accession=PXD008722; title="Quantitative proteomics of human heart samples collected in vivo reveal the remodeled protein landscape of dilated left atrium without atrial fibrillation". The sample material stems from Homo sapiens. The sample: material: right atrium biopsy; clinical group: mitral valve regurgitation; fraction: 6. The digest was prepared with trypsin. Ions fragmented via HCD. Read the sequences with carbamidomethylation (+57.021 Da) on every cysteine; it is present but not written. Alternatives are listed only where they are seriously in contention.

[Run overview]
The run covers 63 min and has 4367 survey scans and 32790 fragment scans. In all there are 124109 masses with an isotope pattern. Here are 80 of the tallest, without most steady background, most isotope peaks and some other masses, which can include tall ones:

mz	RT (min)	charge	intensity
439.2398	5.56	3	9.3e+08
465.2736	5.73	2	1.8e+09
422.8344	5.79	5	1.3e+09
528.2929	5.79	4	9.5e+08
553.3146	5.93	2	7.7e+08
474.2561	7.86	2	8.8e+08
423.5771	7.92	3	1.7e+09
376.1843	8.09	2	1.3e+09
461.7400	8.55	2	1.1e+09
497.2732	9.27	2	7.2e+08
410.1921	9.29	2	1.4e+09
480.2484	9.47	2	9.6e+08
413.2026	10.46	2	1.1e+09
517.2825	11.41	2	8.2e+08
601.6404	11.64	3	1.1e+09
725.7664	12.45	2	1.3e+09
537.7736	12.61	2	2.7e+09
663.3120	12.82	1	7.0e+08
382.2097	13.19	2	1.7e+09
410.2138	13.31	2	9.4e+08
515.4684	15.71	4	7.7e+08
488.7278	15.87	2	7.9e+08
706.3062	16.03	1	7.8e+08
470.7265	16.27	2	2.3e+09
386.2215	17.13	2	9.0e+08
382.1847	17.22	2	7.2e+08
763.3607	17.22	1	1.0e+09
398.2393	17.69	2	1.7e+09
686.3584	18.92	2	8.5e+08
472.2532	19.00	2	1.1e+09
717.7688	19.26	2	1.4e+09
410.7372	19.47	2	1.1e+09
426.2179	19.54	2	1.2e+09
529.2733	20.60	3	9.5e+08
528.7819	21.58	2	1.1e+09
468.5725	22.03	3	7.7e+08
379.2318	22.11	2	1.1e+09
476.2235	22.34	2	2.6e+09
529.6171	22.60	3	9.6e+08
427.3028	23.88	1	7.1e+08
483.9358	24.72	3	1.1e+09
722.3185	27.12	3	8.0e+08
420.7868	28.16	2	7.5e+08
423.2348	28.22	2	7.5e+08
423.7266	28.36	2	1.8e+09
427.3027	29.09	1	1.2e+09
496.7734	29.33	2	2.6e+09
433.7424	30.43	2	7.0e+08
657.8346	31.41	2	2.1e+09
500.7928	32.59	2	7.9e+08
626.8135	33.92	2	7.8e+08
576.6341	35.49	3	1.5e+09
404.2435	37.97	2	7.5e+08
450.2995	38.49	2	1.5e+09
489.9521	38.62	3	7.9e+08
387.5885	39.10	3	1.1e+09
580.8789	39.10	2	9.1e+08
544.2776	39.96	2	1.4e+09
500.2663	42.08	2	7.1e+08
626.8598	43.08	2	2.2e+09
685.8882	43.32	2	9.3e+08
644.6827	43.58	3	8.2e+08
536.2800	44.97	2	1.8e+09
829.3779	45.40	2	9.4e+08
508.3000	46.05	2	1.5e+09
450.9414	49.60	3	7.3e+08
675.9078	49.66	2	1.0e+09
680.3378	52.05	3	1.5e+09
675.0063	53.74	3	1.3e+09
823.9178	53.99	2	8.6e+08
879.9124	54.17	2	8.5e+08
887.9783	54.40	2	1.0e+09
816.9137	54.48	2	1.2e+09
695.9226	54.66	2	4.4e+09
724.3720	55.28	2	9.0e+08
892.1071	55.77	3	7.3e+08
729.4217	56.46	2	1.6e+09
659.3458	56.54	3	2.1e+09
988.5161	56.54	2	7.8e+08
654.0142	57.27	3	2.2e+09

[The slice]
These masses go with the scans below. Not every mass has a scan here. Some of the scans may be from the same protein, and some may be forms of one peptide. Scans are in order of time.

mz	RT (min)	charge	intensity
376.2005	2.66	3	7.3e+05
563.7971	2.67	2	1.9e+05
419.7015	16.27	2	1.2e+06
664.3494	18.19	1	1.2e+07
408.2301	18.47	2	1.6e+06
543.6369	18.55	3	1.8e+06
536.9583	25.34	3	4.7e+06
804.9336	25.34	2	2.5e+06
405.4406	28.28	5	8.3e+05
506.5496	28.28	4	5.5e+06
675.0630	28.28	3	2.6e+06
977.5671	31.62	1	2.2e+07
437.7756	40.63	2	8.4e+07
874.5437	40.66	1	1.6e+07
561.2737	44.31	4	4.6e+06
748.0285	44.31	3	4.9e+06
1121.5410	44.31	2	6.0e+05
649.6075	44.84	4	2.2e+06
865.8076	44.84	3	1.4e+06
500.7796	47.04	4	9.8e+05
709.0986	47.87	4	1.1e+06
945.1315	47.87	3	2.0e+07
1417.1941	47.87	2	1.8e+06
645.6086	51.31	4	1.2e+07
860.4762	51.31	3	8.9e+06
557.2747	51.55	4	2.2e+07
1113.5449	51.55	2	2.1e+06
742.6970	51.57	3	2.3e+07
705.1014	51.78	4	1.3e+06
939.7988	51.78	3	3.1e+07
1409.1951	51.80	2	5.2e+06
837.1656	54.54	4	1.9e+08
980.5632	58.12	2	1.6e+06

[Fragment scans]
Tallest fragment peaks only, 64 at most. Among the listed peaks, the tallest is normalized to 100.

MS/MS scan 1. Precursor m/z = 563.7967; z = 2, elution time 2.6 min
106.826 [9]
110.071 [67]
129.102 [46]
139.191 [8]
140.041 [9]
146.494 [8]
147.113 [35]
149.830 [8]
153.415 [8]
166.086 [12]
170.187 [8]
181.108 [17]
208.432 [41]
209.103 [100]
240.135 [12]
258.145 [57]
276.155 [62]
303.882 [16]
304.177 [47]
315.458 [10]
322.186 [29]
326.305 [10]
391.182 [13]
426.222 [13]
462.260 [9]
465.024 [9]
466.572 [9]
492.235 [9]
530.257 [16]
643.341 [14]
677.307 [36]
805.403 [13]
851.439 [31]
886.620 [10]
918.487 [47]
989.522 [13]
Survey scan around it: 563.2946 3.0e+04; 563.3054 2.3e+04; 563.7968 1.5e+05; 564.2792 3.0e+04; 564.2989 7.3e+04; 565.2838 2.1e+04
Leading candidate: HALKGAGTN[+0.9840]EK, probability 99%
Source protein: Annexin A5 (ANXA5, P08758)
Peak annotations: 209.103 is b(2) | 110.071 is imm. H | 276.155 is y(2) | 258.145 is y(2)-18 | 304.177 is b(3)-18 | 918.487 is y(9) | 129.102 is y(1)-18 | 677.307 is y(7) | 147.113 is y(1) | 851.439 is b(9) | 322.186 is b(3) | 181.108 is a(2) | 391.182 is y(3) | 805.403 is y(8) | 426.222 is b(9)(2+) | 989.522 is y(10) | 492.235 is y(4)

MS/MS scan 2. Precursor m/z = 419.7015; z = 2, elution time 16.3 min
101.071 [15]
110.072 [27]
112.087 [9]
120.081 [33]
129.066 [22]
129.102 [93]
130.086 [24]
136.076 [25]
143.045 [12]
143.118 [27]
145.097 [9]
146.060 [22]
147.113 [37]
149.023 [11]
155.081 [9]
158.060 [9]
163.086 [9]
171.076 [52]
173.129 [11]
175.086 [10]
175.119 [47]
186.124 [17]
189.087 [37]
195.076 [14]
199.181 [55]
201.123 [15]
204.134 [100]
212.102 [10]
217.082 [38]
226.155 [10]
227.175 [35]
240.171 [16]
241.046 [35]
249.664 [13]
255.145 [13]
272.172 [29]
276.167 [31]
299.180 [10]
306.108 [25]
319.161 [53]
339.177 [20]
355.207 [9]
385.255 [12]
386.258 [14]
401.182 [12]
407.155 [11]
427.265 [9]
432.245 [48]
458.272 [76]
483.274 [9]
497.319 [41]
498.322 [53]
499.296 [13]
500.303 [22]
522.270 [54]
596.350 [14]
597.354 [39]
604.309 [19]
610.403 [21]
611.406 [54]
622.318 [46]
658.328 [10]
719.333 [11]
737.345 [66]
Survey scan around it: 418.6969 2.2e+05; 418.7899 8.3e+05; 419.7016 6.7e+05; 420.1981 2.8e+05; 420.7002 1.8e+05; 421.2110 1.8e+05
Leading candidate: TDW[+3.9949]LDGK, probability 90%
Source protein: Peptidyl-prolyl cis-trans isomerase F, mitochondrial (PPIF, P30405) (or a close relative)
Peak annotations: 204.134 is y(2) | 129.102 is y(1)-18 | 737.345 is y(6) | 319.161 is y(3) | 432.245 is y(4) | 622.318 is y(5) | 217.082 is b(2) | 189.087 is a(2) | 147.113 is y(1) | 130.086 is y(1)-17 | 604.309 is y(5)-18 | 186.124 is y(2)-18 | 719.333 is y(6)-18 | 407.155 is b(3)

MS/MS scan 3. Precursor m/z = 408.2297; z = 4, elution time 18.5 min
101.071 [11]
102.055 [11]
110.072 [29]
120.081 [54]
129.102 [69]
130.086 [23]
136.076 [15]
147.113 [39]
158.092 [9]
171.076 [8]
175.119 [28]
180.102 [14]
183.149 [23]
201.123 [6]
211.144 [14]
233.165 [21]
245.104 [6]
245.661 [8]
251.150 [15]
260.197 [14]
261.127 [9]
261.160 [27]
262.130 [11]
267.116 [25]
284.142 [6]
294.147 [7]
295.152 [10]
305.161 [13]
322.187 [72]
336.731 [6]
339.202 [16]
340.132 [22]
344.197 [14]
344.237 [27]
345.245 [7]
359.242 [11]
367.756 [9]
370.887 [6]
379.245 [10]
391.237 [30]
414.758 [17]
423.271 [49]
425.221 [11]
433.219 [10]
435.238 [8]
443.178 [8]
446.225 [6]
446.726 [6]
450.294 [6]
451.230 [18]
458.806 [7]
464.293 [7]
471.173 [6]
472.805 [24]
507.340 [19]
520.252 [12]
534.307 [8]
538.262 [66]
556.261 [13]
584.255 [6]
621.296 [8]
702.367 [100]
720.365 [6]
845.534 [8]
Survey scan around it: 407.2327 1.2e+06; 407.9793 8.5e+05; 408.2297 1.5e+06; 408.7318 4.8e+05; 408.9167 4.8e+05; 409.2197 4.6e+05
Leading candidate: KKIHPLQVM[+15.9949]SEFR picked at isotope +1, probability 99%
Source protein: Catenin alpha-3 (CTNNA3, Q9UI47)
Peak annotations: 322.187 is y(2) | 129.102 is b(2)(2+) | 538.262 is y(4) | 120.081 is imm. F | 423.271 is b(7)(2+) | 110.072 is imm. H | 175.119 is y(1) | 472.805 is b(8)(2+) | 183.149 is int. PL-28 | 507.340 is b(4) | 451.230 is y(3) | 414.758 is b(7)-17(2+) | 339.202 is int. PLQ | 251.150 is int. IH | 211.144 is int. PL | 305.161 is y(2)-17 | 520.252 is y(4)-18 | 101.071 is imm. Q | 359.242 is b(6)(2+) | 102.055 is imm. E | 433.219 is y(3)-18 | 379.245 is int. KIH | 158.092 is y(1)-17 | 621.296 is y(5)-64 | 245.661 is b(4)-17(2+) | 845.534 is b(7) | 464.293 is b(8)-17(2+) | 720.365 is y(6)-64

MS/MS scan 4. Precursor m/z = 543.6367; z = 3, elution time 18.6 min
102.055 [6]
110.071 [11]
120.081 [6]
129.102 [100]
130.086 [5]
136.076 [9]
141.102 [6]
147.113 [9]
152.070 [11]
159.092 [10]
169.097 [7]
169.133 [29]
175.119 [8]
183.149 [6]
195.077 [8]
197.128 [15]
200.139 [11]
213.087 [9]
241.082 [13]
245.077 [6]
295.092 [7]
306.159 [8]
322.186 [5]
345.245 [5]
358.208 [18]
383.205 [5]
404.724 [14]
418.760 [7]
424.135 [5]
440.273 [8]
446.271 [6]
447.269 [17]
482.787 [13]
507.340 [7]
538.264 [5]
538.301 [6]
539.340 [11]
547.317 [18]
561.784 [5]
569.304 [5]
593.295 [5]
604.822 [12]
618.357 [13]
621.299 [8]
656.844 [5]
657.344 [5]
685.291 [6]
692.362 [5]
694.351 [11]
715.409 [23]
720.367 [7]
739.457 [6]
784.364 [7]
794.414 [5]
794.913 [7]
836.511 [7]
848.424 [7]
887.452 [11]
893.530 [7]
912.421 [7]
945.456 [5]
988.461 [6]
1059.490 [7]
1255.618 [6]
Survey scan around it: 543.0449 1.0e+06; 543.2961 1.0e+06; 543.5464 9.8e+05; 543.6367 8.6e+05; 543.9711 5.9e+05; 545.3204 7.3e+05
Leading candidate: KKIHPLQVM[+15.9949]SEFR, probability 99%
Source protein: Catenin alpha-3 (CTNNA3, Q9UI47)
Peak annotations: 129.102 is b(2)(2+) | 110.071 is imm. H | 621.299 is y(5)-64 | 175.119 is y(1) | 720.367 is y(6)-64 | 912.421 is y(7) | 848.424 is y(7)-64 | 507.340 is b(4) | 784.364 is y(6) | 102.055 is imm. E | 120.081 is imm. F | 685.291 is y(5) | 538.264 is y(4) | 322.186 is y(2) | 561.784 is y(9)(2+)
Probably mixed in: AKPVWYAGRDPAAAPATGNKK (4+), giving 147.113 is y(1) | 200.139 is b(2) | 446.271 is y(4) | 547.317 is y(5) | 618.357 is y(6) | 715.409 is y(7)

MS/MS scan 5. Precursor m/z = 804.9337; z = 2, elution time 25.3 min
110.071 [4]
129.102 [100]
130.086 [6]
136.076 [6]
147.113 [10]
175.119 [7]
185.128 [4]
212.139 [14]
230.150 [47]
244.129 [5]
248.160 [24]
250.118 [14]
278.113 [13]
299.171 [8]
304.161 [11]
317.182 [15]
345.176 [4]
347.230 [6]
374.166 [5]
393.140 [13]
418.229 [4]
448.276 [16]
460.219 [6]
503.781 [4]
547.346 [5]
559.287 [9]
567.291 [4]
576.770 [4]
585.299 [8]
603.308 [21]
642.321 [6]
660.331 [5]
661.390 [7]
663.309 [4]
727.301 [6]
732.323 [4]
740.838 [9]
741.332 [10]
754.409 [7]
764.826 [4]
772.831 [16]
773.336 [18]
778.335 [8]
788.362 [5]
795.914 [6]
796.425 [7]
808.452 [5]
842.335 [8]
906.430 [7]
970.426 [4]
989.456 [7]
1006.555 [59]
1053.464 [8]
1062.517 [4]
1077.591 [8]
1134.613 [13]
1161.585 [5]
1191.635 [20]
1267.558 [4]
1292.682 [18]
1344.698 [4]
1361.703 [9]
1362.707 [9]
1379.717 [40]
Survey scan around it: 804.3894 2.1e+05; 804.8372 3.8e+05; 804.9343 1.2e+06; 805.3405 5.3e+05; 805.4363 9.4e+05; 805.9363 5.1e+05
Leading candidate: TKSTGGAPTFNVTVTK, probability 99%
Source protein: Profilin-1 (PFN1, P07737)
Peak annotations: 129.102 is y(1)-18 | 1006.555 is y(9) | 230.150 is b(2) | 1379.717 is y(14) | 248.160 is y(2) | 603.308 is b(7) | 1191.635 is y(12) | 1292.682 is y(13) | 448.276 is y(4) | 317.182 is b(3) | 212.139 is b(2)-18 | 1134.613 is y(11) | 147.113 is y(1) | 559.287 is int. PTFNV | 1362.707 is b(14)+i | 1361.703 is b(14) | 585.299 is b(7)-18 | 299.171 is b(3)-18 | 1077.591 is y(10) | 796.425 is prec-17(2+) | 754.409 is y(15)(2+) | 661.390 is y(6) | 347.230 is y(3) | 460.219 is int. PTFN | 130.086 is y(1)-17 | 547.346 is y(5) | 1161.585 is b(12) | 660.331 is int. PTFNVT | 808.452 is y(7) | 1062.517 is b(11) | 503.781 is y(9)(2+) | 418.229 is b(4)

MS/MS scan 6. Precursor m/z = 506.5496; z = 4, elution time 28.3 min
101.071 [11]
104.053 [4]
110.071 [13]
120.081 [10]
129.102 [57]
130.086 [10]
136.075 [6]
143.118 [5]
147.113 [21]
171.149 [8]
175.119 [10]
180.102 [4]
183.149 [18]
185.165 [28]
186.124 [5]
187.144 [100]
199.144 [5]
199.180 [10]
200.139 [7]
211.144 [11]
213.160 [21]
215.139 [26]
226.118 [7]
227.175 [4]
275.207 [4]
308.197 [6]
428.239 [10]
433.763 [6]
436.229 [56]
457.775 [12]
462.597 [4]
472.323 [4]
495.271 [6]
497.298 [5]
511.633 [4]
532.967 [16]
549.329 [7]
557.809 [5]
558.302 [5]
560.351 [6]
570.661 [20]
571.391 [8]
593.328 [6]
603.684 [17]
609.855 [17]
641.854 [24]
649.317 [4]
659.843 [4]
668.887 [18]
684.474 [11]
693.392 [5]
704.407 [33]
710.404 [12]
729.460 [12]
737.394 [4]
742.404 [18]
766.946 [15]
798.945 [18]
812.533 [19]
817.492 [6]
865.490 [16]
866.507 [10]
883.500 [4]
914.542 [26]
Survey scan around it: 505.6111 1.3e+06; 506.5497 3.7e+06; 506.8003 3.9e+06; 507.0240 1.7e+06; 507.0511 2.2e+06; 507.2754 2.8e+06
Leading candidate: TLVLLM[+15.9949]GKEGVHGGLINKK, probability 99%
Source protein: Profilin-1 (PFN1, P07737)
Peak annotations: 187.144 is a(2) | 129.102 is y(1)-18 | 215.139 is b(2) | 147.113 is y(1) | 570.661 is y(16)(3+) | 742.404 is y(14)(2+) | 798.945 is y(15)(2+) | 668.887 is y(13)(2+) | 603.684 is y(17)(3+) | 532.967 is y(15)(3+) | 766.946 is y(15)-64(2+) | 110.071 is imm. H | 710.404 is y(14)-64(2+) | 729.460 is y(7) | 130.086 is y(1)-17 | 433.763 is y(8)(2+) | 495.271 is y(14)(3+) | 104.053 is imm. M | 275.207 is y(2)

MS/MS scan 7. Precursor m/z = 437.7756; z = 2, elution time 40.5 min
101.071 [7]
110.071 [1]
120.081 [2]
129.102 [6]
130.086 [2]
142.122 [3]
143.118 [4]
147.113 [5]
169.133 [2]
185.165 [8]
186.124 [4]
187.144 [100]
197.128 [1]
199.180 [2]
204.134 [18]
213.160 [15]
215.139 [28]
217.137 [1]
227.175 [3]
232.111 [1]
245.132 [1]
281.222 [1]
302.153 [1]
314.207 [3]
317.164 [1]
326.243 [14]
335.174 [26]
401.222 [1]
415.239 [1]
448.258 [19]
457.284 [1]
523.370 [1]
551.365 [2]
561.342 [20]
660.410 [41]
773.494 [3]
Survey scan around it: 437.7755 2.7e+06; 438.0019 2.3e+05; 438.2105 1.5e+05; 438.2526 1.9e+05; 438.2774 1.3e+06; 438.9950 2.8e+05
Leading candidate: TLVLLMGK, probability 99%
Source protein: Profilin-1 (PFN1, P07737)
Peak annotations: 187.144 is a(2) | 660.410 is y(6) | 215.139 is b(2) | 335.174 is y(3) | 561.342 is y(5) | 448.258 is y(4) | 204.134 is y(2) | 213.160 is int. LV | 326.243 is int. LVL | 185.165 is int. LV-28 | 129.102 is y(1)-18 | 147.113 is y(1) | 186.124 is y(2)-18 | 227.175 is int. LL | 773.494 is y(7) | 314.207 is b(3) | 199.180 is int. LL-28 | 130.086 is y(1)-17 | 197.128 is b(2)-18 | 317.164 is y(3)-18 | 217.137 is int. LM-28 | 457.284 is int. VLLM | 302.153 is int. LMG | 245.132 is int. LM | 415.239 is int. LLMG

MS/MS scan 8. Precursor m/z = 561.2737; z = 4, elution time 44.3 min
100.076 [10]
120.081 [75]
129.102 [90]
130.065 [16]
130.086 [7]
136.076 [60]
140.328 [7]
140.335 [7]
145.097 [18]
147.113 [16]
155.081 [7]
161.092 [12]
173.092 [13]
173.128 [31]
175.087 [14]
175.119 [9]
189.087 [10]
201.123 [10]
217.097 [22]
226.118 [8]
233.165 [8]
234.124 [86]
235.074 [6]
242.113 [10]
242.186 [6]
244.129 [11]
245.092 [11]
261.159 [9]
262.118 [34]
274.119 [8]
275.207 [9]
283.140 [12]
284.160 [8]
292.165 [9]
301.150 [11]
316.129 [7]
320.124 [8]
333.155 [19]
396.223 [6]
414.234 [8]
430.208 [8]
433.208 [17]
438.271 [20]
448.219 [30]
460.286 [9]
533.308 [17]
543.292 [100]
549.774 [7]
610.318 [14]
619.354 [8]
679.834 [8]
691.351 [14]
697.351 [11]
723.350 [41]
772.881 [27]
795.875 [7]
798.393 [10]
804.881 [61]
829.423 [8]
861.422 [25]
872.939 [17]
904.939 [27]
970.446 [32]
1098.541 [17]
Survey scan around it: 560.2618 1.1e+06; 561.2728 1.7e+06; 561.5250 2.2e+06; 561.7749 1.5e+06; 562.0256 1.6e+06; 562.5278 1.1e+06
Leading candidate: NFATSLYSM[+15.9949]IKGDTSGDYKK, probability 99%
Source protein: Annexin A5 (ANXA5, P08758)
Peak annotations: 129.102 is y(1)-18 | 234.124 is a(2) | 120.081 is imm. F | 804.881 is y(14)(2+) | 136.076 is imm. Y | 723.350 is y(13)(2+) | 262.118 is b(2) | 970.446 is y(9) | 173.128 is int. SL-28 | 772.881 is y(14)-64(2+) | 904.939 is y(16)(2+) | 861.422 is y(15)(2+) | 438.271 is y(3) | 333.155 is b(3) | 145.097 is int. AT-28 | 1098.541 is y(10) | 872.939 is y(16)-64(2+) | 147.113 is y(1) | 610.318 is y(5) | 691.351 is y(13)-64(2+) | 173.092 is int. AT | 161.092 is int. TS-28 | 301.150 is int. KGD | 245.092 is b(2)-17 | 697.351 is y(6) | 189.087 is int. TS | 798.393 is y(7) | 201.123 is int. SL | 275.207 is y(2) | 292.165 is int. YK | 414.234 is int. IKGD | 829.423 is y(15)-64(2+) | 679.834 is y(12)(2+) | 316.129 is b(3)-17 | 130.086 is y(1)-17 | 795.875 is y(14)-18(2+) | 155.081 is int. AT-18 | 549.774 is y(10)(2+) | 242.186 is int. IK | 235.074 is int. SM[+15.9949]

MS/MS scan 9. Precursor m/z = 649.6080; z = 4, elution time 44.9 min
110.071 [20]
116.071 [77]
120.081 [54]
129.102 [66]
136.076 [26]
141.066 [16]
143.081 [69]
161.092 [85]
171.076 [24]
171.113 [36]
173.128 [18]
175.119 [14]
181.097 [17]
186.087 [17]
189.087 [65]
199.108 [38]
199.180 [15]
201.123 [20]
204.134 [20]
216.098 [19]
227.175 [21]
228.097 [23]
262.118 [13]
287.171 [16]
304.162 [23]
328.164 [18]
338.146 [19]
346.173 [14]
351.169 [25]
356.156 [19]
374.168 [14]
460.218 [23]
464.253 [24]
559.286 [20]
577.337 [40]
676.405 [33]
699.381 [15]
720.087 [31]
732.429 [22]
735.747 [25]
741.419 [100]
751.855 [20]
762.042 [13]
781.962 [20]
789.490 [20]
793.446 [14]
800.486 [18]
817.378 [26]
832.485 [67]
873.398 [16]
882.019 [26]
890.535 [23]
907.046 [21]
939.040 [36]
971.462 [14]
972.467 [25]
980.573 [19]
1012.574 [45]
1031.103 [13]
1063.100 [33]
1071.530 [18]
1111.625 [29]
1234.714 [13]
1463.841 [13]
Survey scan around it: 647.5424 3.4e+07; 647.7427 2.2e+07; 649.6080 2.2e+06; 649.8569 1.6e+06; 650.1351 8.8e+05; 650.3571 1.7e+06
Leading candidate: STGGAPTFNVTVTKTDKTLVLLM[+15.9949]GK, probability 99%
Source protein: Profilin-1 (PFN1, P07737)
Peak annotations: 741.419 is y(20)(3+) | 161.092 is a(2) | 832.485 is y(15)(2+) | 129.102 is y(1)-18 | 189.087 is b(2) | 120.081 is imm. F | 1012.574 is y(18)(2+) | 577.337 is y(5) | 199.108 is int. PT | 171.113 is int. PT-28 | 939.040 is y(17)(2+) | 1063.100 is y(19)(2+) | 676.405 is y(6) | 1111.625 is y(20)(2+) | 882.019 is y(16)(2+) | 351.169 is y(3) | 464.253 is y(4) | 171.076 is b(2)-18 | 228.097 is b(3)-18 | 890.535 is y(8) | 460.218 is int. PTFN | 732.429 is y(13)(2+) | 227.175 is int. LL | 907.046 is y(17)-64(2+) | 559.286 is int. PTFNV | 204.134 is y(2) | 789.490 is y(7) | 781.962 is y(14)(2+) | 201.123 is int. VT | 216.098 is int. TGG | 356.156 is b(5)-18 | 980.573 is y(18)-64(2+) | 800.486 is y(15)-64(2+) | 173.128 is int. VT-28 | 186.087 is int. GGA | 181.097 is int. PT-18 | 287.171 is y(3)-64 | 199.180 is int. LL-28 | 346.173 is a(5) | 374.168 is b(5) | 1031.103 is y(19)-64(2+) | 1234.714 is y(11) | 1463.841 is y(13) | 262.118 is int. FN

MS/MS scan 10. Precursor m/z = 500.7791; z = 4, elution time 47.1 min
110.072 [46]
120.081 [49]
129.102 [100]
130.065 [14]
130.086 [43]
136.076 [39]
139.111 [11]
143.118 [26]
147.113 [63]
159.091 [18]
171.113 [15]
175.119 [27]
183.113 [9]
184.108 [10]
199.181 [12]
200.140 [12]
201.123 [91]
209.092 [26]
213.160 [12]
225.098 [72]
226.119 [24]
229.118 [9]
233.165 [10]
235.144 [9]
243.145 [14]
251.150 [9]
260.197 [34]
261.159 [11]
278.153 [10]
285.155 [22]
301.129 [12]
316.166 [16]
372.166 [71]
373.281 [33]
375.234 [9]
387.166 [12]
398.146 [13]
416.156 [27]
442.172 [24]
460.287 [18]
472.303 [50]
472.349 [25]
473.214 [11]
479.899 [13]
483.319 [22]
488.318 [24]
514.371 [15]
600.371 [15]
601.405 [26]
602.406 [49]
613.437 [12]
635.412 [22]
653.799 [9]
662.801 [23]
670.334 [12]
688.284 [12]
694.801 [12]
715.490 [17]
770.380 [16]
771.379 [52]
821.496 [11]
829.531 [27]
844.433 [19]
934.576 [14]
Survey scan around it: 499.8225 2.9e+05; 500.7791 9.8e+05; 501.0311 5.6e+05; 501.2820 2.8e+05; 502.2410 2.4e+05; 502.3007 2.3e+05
Leading candidate: NKSNEDLHKLWYVLLK, probability 99%
Source protein: Large ribosomal subunit protein uL29m (MRPL47, Q9HD33)
Peak annotations: 129.102 is y(1)-18 | 147.113 is y(1) | 110.072 is imm. H | 130.086 is y(1)-17 | 136.076 is imm. Y | 260.197 is y(2) | 373.281 is y(3) | 472.349 is y(4) | 226.119 is b(2)-17 | 635.412 is y(5) | 159.091 is imm. W | 600.371 is y(9)(2+) | 934.576 is y(7) | 243.145 is b(2) | 688.284 is b(6) | 821.496 is y(6)

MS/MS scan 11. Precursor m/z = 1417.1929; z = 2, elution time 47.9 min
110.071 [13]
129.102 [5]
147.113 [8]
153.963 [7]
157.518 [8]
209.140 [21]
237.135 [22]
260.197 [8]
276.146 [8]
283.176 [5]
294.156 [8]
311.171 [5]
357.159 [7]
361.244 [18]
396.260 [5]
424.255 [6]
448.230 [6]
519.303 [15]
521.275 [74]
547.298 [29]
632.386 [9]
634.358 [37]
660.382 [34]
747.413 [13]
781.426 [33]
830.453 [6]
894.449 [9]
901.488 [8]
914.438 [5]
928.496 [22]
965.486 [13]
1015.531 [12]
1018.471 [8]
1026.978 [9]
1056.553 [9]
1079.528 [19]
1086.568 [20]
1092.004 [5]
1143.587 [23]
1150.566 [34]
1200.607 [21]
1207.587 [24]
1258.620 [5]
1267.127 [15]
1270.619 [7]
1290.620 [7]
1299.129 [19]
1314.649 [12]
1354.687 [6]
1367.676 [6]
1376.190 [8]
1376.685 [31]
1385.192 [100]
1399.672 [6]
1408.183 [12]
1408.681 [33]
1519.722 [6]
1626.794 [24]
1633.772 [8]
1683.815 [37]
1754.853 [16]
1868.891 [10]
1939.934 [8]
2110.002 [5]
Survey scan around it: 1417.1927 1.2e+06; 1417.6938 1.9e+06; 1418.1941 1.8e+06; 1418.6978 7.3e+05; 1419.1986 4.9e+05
Leading candidate: HVGPGVLSM[+15.9949]ANAGPNTNGSQFFICTIK, probability 99%
Source protein: Peptidyl-prolyl cis-trans isomerase F, mitochondrial (PPIF, P30405)
Peak annotations: 1385.192 is prec-64(2+) | 521.275 is y(4) | 1683.815 is y(15) | 634.358 is y(5) | 1150.566 is b(12) | 660.382 is b(7) | 1408.681 is prec-17(2+) | 781.426 is y(6) | 547.298 is b(6) | 1626.794 is y(14) | 1207.587 is b(13) | 1143.587 is y(9) | 237.135 is b(2) | 928.496 is y(7) | 1200.607 is y(10) | 209.140 is a(2) | 1086.568 is b(12)-64 | 1299.129 is y(25)(2+) | 1079.528 is b(11) | 361.244 is y(3) | 1754.853 is y(16) | 1267.127 is y(25)-64(2+) | 519.303 is a(6) | 110.071 is imm. H | 965.486 is b(10) | 747.413 is b(8) | 1314.649 is y(11) | 1408.183 is prec-18(2+) | 1015.531 is b(11)-64 | 1868.891 is y(17) | 1026.978 is b(21)(2+) | 1056.553 is y(8) | 632.386 is a(7) | 894.449 is b(9) | 1939.934 is y(18) | 294.156 is b(3) | 901.488 is b(10)-64 | 260.197 is y(2) | 147.113 is y(1) | 276.146 is b(3)-18 | 1018.471 is b(21)-17(2+) | 1633.772 is b(17) | 1290.620 is y(25)-17(2+) | 1270.619 is y(24)(2+) | 830.453 is b(9)-64 | 1354.687 is b(15)-64 | 1519.722 is b(16) | 448.230 is b(5) | 311.171 is int. VGPG | 2110.002 is y(20)-64 | 1092.004 is b(22)-17(2+) | 129.102 is y(1)-18

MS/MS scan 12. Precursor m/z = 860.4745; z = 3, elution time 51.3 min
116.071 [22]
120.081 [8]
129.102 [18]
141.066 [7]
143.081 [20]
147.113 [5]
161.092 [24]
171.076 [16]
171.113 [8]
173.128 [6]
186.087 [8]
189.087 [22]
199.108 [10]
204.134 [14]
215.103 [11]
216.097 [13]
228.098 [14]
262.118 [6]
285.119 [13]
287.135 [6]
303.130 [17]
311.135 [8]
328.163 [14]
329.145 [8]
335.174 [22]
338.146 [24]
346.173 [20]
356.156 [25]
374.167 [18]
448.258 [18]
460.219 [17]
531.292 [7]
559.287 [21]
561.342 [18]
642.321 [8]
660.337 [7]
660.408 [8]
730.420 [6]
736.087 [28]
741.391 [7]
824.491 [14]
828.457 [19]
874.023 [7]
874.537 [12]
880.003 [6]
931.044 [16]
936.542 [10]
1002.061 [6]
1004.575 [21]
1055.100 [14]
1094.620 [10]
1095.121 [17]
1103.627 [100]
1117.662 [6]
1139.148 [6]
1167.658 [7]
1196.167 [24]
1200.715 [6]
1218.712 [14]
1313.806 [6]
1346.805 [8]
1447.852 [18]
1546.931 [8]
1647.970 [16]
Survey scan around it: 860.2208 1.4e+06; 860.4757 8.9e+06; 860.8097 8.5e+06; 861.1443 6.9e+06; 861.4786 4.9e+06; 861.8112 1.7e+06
Relative to scan 9, this peptide measures about 16.00 Da lighter. Shared peaks include scan 9's b(2), b(5) and y(2). Shifted by that mass: that scan's y(3) to 335.174, y(4) to 448.258, y(5) to 561.342, y(6) to 660.408, y(8) to 874.537.
Leading candidate: STGGAPTFNVTVTKTDKTLVLLMGK, probability 99%
Source protein: Profilin-1 (PFN1, P07737)
Peak annotations: 1103.627 is y(20)(2+) | 356.156 is b(5)-18 | 1196.167 is y(23)(2+) | 161.092 is a(2) | 189.087 is b(2) | 335.174 is y(3) | 1004.575 is y(18)(2+) | 559.287 is int. PTFNV | 346.173 is a(5) | 561.342 is y(5) | 448.258 is y(4) | 129.102 is y(1)-18 | 374.167 is b(5) | 1447.852 is y(13) | 303.130 is b(4) | 460.219 is int. PTFN | 1095.121 is y(20)-17(2+) | 1647.970 is y(15) | 171.076 is b(2)-18 | 931.044 is y(17)(2+) | 228.098 is b(3)-18 | 204.134 is y(2) | 1055.100 is y(19)(2+) | 1218.712 is y(11) | 824.491 is y(15)(2+) | 216.097 is int. TGG | 285.119 is b(4)-18 | 874.537 is y(8) | 1094.620 is y(20)-18(2+) | 199.108 is int. PT | 186.087 is int. GGA | 171.113 is int. PT-28 | 120.081 is imm. F | 660.408 is y(6) | 1346.805 is y(12) | 1546.931 is y(14) | 1167.658 is y(22)(2+) | 660.337 is int. PTFNVT | 874.023 is y(16)(2+) | 1117.662 is y(10) | 1139.148 is y(21)(2+) | 287.135 is int. TGGA | 262.118 is int. FN | 147.113 is y(1)

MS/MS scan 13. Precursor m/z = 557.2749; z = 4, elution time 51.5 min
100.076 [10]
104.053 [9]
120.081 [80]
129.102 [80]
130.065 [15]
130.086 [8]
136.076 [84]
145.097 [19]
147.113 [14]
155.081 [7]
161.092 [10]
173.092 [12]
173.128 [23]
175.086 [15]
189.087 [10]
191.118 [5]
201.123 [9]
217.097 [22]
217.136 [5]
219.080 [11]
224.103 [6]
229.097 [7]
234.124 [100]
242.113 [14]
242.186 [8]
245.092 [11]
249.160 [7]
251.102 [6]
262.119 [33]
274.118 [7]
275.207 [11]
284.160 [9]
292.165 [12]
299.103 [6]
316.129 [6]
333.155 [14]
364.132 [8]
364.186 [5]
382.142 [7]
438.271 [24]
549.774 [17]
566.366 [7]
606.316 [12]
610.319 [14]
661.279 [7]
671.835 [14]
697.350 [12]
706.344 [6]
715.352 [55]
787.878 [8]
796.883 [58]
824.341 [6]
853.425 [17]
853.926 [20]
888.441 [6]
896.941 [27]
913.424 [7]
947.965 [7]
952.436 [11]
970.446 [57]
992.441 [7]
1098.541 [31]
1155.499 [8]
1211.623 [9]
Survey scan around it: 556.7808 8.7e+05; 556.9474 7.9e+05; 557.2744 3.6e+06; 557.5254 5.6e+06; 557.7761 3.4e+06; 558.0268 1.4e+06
Against scan 8, this peptide measures about 16.00 Da lighter. The peaks in common include that scan's y(1), y(2), y(3), y(5), y(6), y(9), y(10) and y(10)(2+). Moved by the same mass, divided by the ion's charge: that scan's y(12)(2+) to 671.835, y(13)(2+) to 715.352, y(14)(2+) to 796.883, y(15)(2+) to 853.425, y(16)(2+) to 896.941.
Leading candidate: NFATSLYSMIKGDTSGDYKK, probability 99%
Source protein: Annexin A5 (ANXA5, P08758)
Peak annotations: 234.124 is a(2) | 136.076 is imm. Y | 129.102 is y(1)-18 | 120.081 is imm. F | 796.883 is y(14)(2+) | 970.446 is y(9) | 715.352 is y(13)(2+) | 262.119 is b(2) | 1098.541 is y(10) | 896.941 is y(16)(2+) | 438.271 is y(3) | 173.128 is int. SL-28 | 853.926 is y(15)(2+)+i | 145.097 is int. AT-28 | 853.425 is y(15)(2+) | 549.774 is y(10)(2+) | 147.113 is y(1) | 610.319 is y(5) | 333.155 is b(3) | 671.835 is y(12)(2+) | 173.092 is int. AT | 697.350 is y(6) | 292.165 is int. YK | 606.316 is y(11)(2+) | 219.080 is int. SM | 275.207 is y(2) | 952.436 is y(9)-18 | 245.092 is b(2)-17 | 161.092 is int. TS-28 | 189.087 is int. TS | 104.053 is imm. M | 201.123 is int. SL | 1211.623 is y(11) | 242.186 is int. IK | 787.878 is y(14)-18(2+) | 364.132 is int. YSM-18 | 130.086 is y(1)-17 | 913.424 is y(8) | 382.142 is int. YSM | 155.081 is int. AT-18 | 251.102 is int. YS | 316.129 is b(3)-17 | 364.186 is int. SLY

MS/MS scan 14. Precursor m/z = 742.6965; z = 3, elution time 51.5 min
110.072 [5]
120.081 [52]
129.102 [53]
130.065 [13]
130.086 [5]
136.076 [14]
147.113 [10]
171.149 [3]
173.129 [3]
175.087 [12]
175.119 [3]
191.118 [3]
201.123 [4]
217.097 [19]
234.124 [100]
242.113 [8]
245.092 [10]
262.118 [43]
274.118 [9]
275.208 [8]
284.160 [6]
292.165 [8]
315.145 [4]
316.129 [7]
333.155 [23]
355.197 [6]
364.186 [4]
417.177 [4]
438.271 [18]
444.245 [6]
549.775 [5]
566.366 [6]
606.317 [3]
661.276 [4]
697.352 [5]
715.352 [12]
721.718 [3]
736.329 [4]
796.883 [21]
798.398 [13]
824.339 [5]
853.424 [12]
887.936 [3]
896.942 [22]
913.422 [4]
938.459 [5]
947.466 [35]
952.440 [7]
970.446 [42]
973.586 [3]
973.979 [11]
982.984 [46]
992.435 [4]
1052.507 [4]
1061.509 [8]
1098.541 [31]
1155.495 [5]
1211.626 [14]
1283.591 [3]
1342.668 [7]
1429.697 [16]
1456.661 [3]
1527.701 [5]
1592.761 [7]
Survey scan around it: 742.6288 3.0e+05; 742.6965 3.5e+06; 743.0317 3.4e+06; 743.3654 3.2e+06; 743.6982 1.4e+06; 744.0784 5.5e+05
Same neutral mass as scan 13, at another charge and at about the same time. The peaks in common include scan 13's y(10), y(10)(2+), y(11), y(11)(2+), y(13)(2+), y(14)(2+), y(15)(2+) and y(16)(2+).
Leading candidate: NFATSLYSMIKGDTSGDYKK, probability 99%
Source protein: Annexin A5 (ANXA5, P08758)
Peak annotations: 234.124 is a(2) | 129.102 is y(1)-18 | 120.081 is imm. F | 982.984 is y(18)(2+) | 262.118 is b(2) | 970.446 is y(9) | 947.466 is y(17)(2+) | 1098.541 is y(10) | 333.155 is b(3) | 896.942 is y(16)(2+) | 796.883 is y(14)(2+) | 438.271 is y(3) | 1429.697 is y(13) | 136.076 is imm. Y | 1211.626 is y(11) | 798.398 is y(7) | 715.352 is y(13)(2+) | 853.424 is y(15)(2+) | 973.979 is y(18)-18(2+) | 147.113 is y(1) | 245.092 is b(2)-17 | 275.208 is y(2) | 292.165 is int. YK | 1592.761 is y(14) | 1342.668 is y(12) | 316.129 is b(3)-17 | 952.440 is y(9)-18 | 130.086 is y(1)-17 | 938.459 is y(17)-18(2+) | 697.352 is y(6) | 549.775 is y(10)(2+) | 315.145 is b(3)-18 | 417.177 is b(4)-17 | 913.422 is y(8) | 364.186 is int. SLY | 201.123 is int. SL | 173.129 is int. SL-28 | 887.936 is y(16)-18(2+) | 606.317 is y(11)(2+)

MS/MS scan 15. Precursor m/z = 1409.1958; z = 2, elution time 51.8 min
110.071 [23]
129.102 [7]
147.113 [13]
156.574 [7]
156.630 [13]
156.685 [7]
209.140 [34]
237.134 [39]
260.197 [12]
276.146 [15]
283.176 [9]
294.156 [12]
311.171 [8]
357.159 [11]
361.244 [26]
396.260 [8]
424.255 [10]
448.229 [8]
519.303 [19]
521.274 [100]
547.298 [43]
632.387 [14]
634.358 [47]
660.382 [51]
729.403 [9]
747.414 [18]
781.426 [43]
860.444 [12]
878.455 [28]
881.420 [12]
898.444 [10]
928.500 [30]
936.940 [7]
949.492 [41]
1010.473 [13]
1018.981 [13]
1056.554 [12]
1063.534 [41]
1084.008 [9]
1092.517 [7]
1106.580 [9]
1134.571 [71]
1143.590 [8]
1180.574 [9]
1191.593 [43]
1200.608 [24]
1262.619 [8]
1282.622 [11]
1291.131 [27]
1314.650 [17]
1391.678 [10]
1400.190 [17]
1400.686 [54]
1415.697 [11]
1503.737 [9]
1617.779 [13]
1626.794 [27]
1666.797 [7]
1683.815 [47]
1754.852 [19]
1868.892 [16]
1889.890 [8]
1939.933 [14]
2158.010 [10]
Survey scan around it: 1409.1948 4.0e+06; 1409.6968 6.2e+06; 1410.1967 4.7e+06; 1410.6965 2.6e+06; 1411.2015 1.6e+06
Against scan 11, the neutral mass is about 15.99 Da lighter. Recurring here: that scan's y(9), y(10), y(11), y(14), y(15), y(16), y(17) and y(18). Moved by the same mass: scan 11's b(9) to 878.455, b(10) to 949.492, b(11) to 1063.534, b(12) to 1134.571, b(13) to 1191.593.
Leading candidate: HVGPGVLSMANAGPNTNGSQFFICTIK, probability 99%
Source protein: Peptidyl-prolyl cis-trans isomerase F, mitochondrial (PPIF, P30405)
Peak annotations: 521.274 is y(4) | 1134.571 is b(12) | 1400.686 is prec-17(2+) | 660.382 is b(7) | 634.358 is y(5) | 1683.815 is y(15) | 781.426 is y(6) | 547.298 is b(6) | 1191.593 is b(13) | 949.492 is b(10) | 1063.534 is b(11) | 237.134 is b(2) | 209.140 is a(2) | 928.500 is y(7) | 878.455 is b(9) | 1626.794 is y(14) | 1291.131 is y(25)(2+) | 361.244 is y(3) | 1200.608 is y(10) | 110.071 is imm. H | 1754.852 is y(16) | 519.303 is a(6) | 747.414 is b(8) | 1400.190 is prec-18(2+) | 1314.650 is y(11) | 1868.892 is y(17) | 276.146 is b(3)-18 | 1939.933 is y(18) | 632.387 is a(7) | 147.113 is y(1) | 1617.779 is b(17) | 1018.981 is b(21)(2+) | 1010.473 is b(21)-17(2+) | 294.156 is b(3) | 1056.554 is y(8) | 260.197 is y(2) | 860.444 is b(9)-18 | 881.420 is b(19)(2+) | 1282.622 is y(25)-17(2+) | 1415.697 is y(12) | 2158.010 is y(20) | 1084.008 is b(22)-17(2+) | 1106.580 is a(12) | 729.403 is b(8)-18 | 1503.737 is b(16) | 311.171 is int. VGPG | 448.229 is b(5) | 1143.590 is y(9) | 1889.890 is b(20) | 1262.619 is y(24)(2+) | 936.940 is b(20)-17(2+) | 1092.517 is b(22)(2+) | 1666.797 is y(15)-17 | 129.102 is y(1)-18

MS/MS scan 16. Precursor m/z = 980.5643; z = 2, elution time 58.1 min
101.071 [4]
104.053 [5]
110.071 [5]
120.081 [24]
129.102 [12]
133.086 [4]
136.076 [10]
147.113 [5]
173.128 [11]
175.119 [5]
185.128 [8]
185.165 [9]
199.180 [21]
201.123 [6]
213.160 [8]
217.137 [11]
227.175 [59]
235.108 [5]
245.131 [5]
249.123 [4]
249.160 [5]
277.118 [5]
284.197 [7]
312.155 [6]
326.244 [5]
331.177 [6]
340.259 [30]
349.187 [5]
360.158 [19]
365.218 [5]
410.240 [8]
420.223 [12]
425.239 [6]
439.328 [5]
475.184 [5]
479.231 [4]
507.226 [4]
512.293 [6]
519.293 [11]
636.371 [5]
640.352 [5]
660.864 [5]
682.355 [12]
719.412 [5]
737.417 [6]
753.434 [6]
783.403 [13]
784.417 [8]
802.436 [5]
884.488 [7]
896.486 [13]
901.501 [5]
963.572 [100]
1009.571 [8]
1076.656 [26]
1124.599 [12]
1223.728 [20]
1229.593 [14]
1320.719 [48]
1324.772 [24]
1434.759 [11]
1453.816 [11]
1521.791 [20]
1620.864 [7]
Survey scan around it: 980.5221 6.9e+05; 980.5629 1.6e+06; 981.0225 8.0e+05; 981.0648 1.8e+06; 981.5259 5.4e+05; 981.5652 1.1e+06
Leading candidate: LLIVSNPVDILTYVAW[+15.9949]K, probability 90%
Source protein: L-lactate dehydrogenase A chain (LDHA, P00338) (or a close relative)
Peak annotations: 227.175 is b(2) | 1320.719 is y(11) | 340.259 is b(3) | 199.180 is a(2) | 1521.791 is y(13) | 783.403 is y(6) | 896.486 is y(7) | 1124.599 is y(9) | 129.102 is y(1)-18 | 420.223 is y(3) | 682.355 is y(5) | 1434.759 is y(12) | 519.293 is y(4) | 136.076 is imm. Y | 185.165 is int. IV-28 | 1009.571 is y(8) | 213.160 is int. IV | 1620.864 is y(14) | 312.155 is int. PVD | 425.239 is int. PVDI | 331.177 is y(2)-18 | 349.187 is y(2) | 439.328 is b(4) | 147.113 is y(1) | 326.244 is int. LIV | 660.864 is y(11)(2+)

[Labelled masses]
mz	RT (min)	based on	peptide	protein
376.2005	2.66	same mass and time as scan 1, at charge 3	HALKGAGTN[+0.9840]EK	ANXA5
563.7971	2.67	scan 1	HALKGAGTN[+0.9840]EK	ANXA5
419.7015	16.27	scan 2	TDW[+3.9949]LDGK	PPIF (or a close relative)
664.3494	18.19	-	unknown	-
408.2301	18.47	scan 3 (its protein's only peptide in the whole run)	KKIHPLQVM[+15.9949]SEFR picked at isotope +1	CTNNA3 (rests on one peptide)
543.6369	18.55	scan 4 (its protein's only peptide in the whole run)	KKIHPLQVM[+15.9949]SEFR	CTNNA3 (rests on one peptide)
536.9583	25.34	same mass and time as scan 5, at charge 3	TKSTGGAPTFNVTVTK	PFN1
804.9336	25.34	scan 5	TKSTGGAPTFNVTVTK	PFN1
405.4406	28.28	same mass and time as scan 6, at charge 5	TLVLLM[+15.9949]GKEGVHGGLINKK	PFN1
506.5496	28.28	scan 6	TLVLLM[+15.9949]GKEGVHGGLINKK	PFN1
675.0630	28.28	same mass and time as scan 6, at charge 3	TLVLLM[+15.9949]GKEGVHGGLINKK	PFN1
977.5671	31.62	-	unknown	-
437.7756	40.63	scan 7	TLVLLMGK	PFN1
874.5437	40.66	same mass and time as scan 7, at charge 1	TLVLLMGK	PFN1
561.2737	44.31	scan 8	NFATSLYSM[+15.9949]IKGDTSGDYKK	ANXA5
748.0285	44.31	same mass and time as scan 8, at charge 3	NFATSLYSM[+15.9949]IKGDTSGDYKK	ANXA5
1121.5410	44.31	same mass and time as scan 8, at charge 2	NFATSLYSM[+15.9949]IKGDTSGDYKK	ANXA5
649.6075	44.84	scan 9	STGGAPTFNVTVTKTDKTLVLLM[+15.9949]GK	PFN1
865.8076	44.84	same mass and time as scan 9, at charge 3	STGGAPTFNVTVTKTDKTLVLLM[+15.9949]GK	PFN1
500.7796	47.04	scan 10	NKSNEDLHKLWYVLLK	MRPL47
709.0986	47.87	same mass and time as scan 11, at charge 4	HVGPGVLSM[+15.9949]ANAGPNTNGSQFFICTIK	PPIF
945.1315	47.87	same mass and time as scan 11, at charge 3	HVGPGVLSM[+15.9949]ANAGPNTNGSQFFICTIK	PPIF
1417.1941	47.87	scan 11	HVGPGVLSM[+15.9949]ANAGPNTNGSQFFICTIK	PPIF
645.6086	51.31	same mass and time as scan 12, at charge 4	STGGAPTFNVTVTKTDKTLVLLMGK	PFN1
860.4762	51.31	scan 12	STGGAPTFNVTVTKTDKTLVLLMGK	PFN1
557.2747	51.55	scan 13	NFATSLYSMIKGDTSGDYKK	ANXA5
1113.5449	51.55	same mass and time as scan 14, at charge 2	NFATSLYSMIKGDTSGDYKK	ANXA5
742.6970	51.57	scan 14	NFATSLYSMIKGDTSGDYKK	ANXA5
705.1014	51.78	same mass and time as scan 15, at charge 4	HVGPGVLSMANAGPNTNGSQFFICTIK	PPIF
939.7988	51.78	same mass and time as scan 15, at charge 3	HVGPGVLSMANAGPNTNGSQFFICTIK	PPIF
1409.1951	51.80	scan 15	HVGPGVLSMANAGPNTNGSQFFICTIK	PPIF
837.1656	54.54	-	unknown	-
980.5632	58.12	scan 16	LLIVSNPVDILTYVAW[+15.9949]K	LDHA (or a close relative)

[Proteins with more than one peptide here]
- Scans 1, 8, 13 and 14: 2 peptides of Annexin A5 (ANXA5, P08758). These scans cover residues 98-108 and 291-310 of its 320 residues.
- Scans 2, 11 and 15: 2 peptides of Peptidyl-prolyl cis-trans isomerase F, mitochondrial (PPIF, P30405). These scans cover residues 134-167 of its 207 residues. 1 of the peptides could also come from a close relative.
- Scans 5, 6, 7, 9 and 12: 4 peptides of Profilin-1 (PFN1, P07737). These scans cover residues 90-127 of its 140 residues.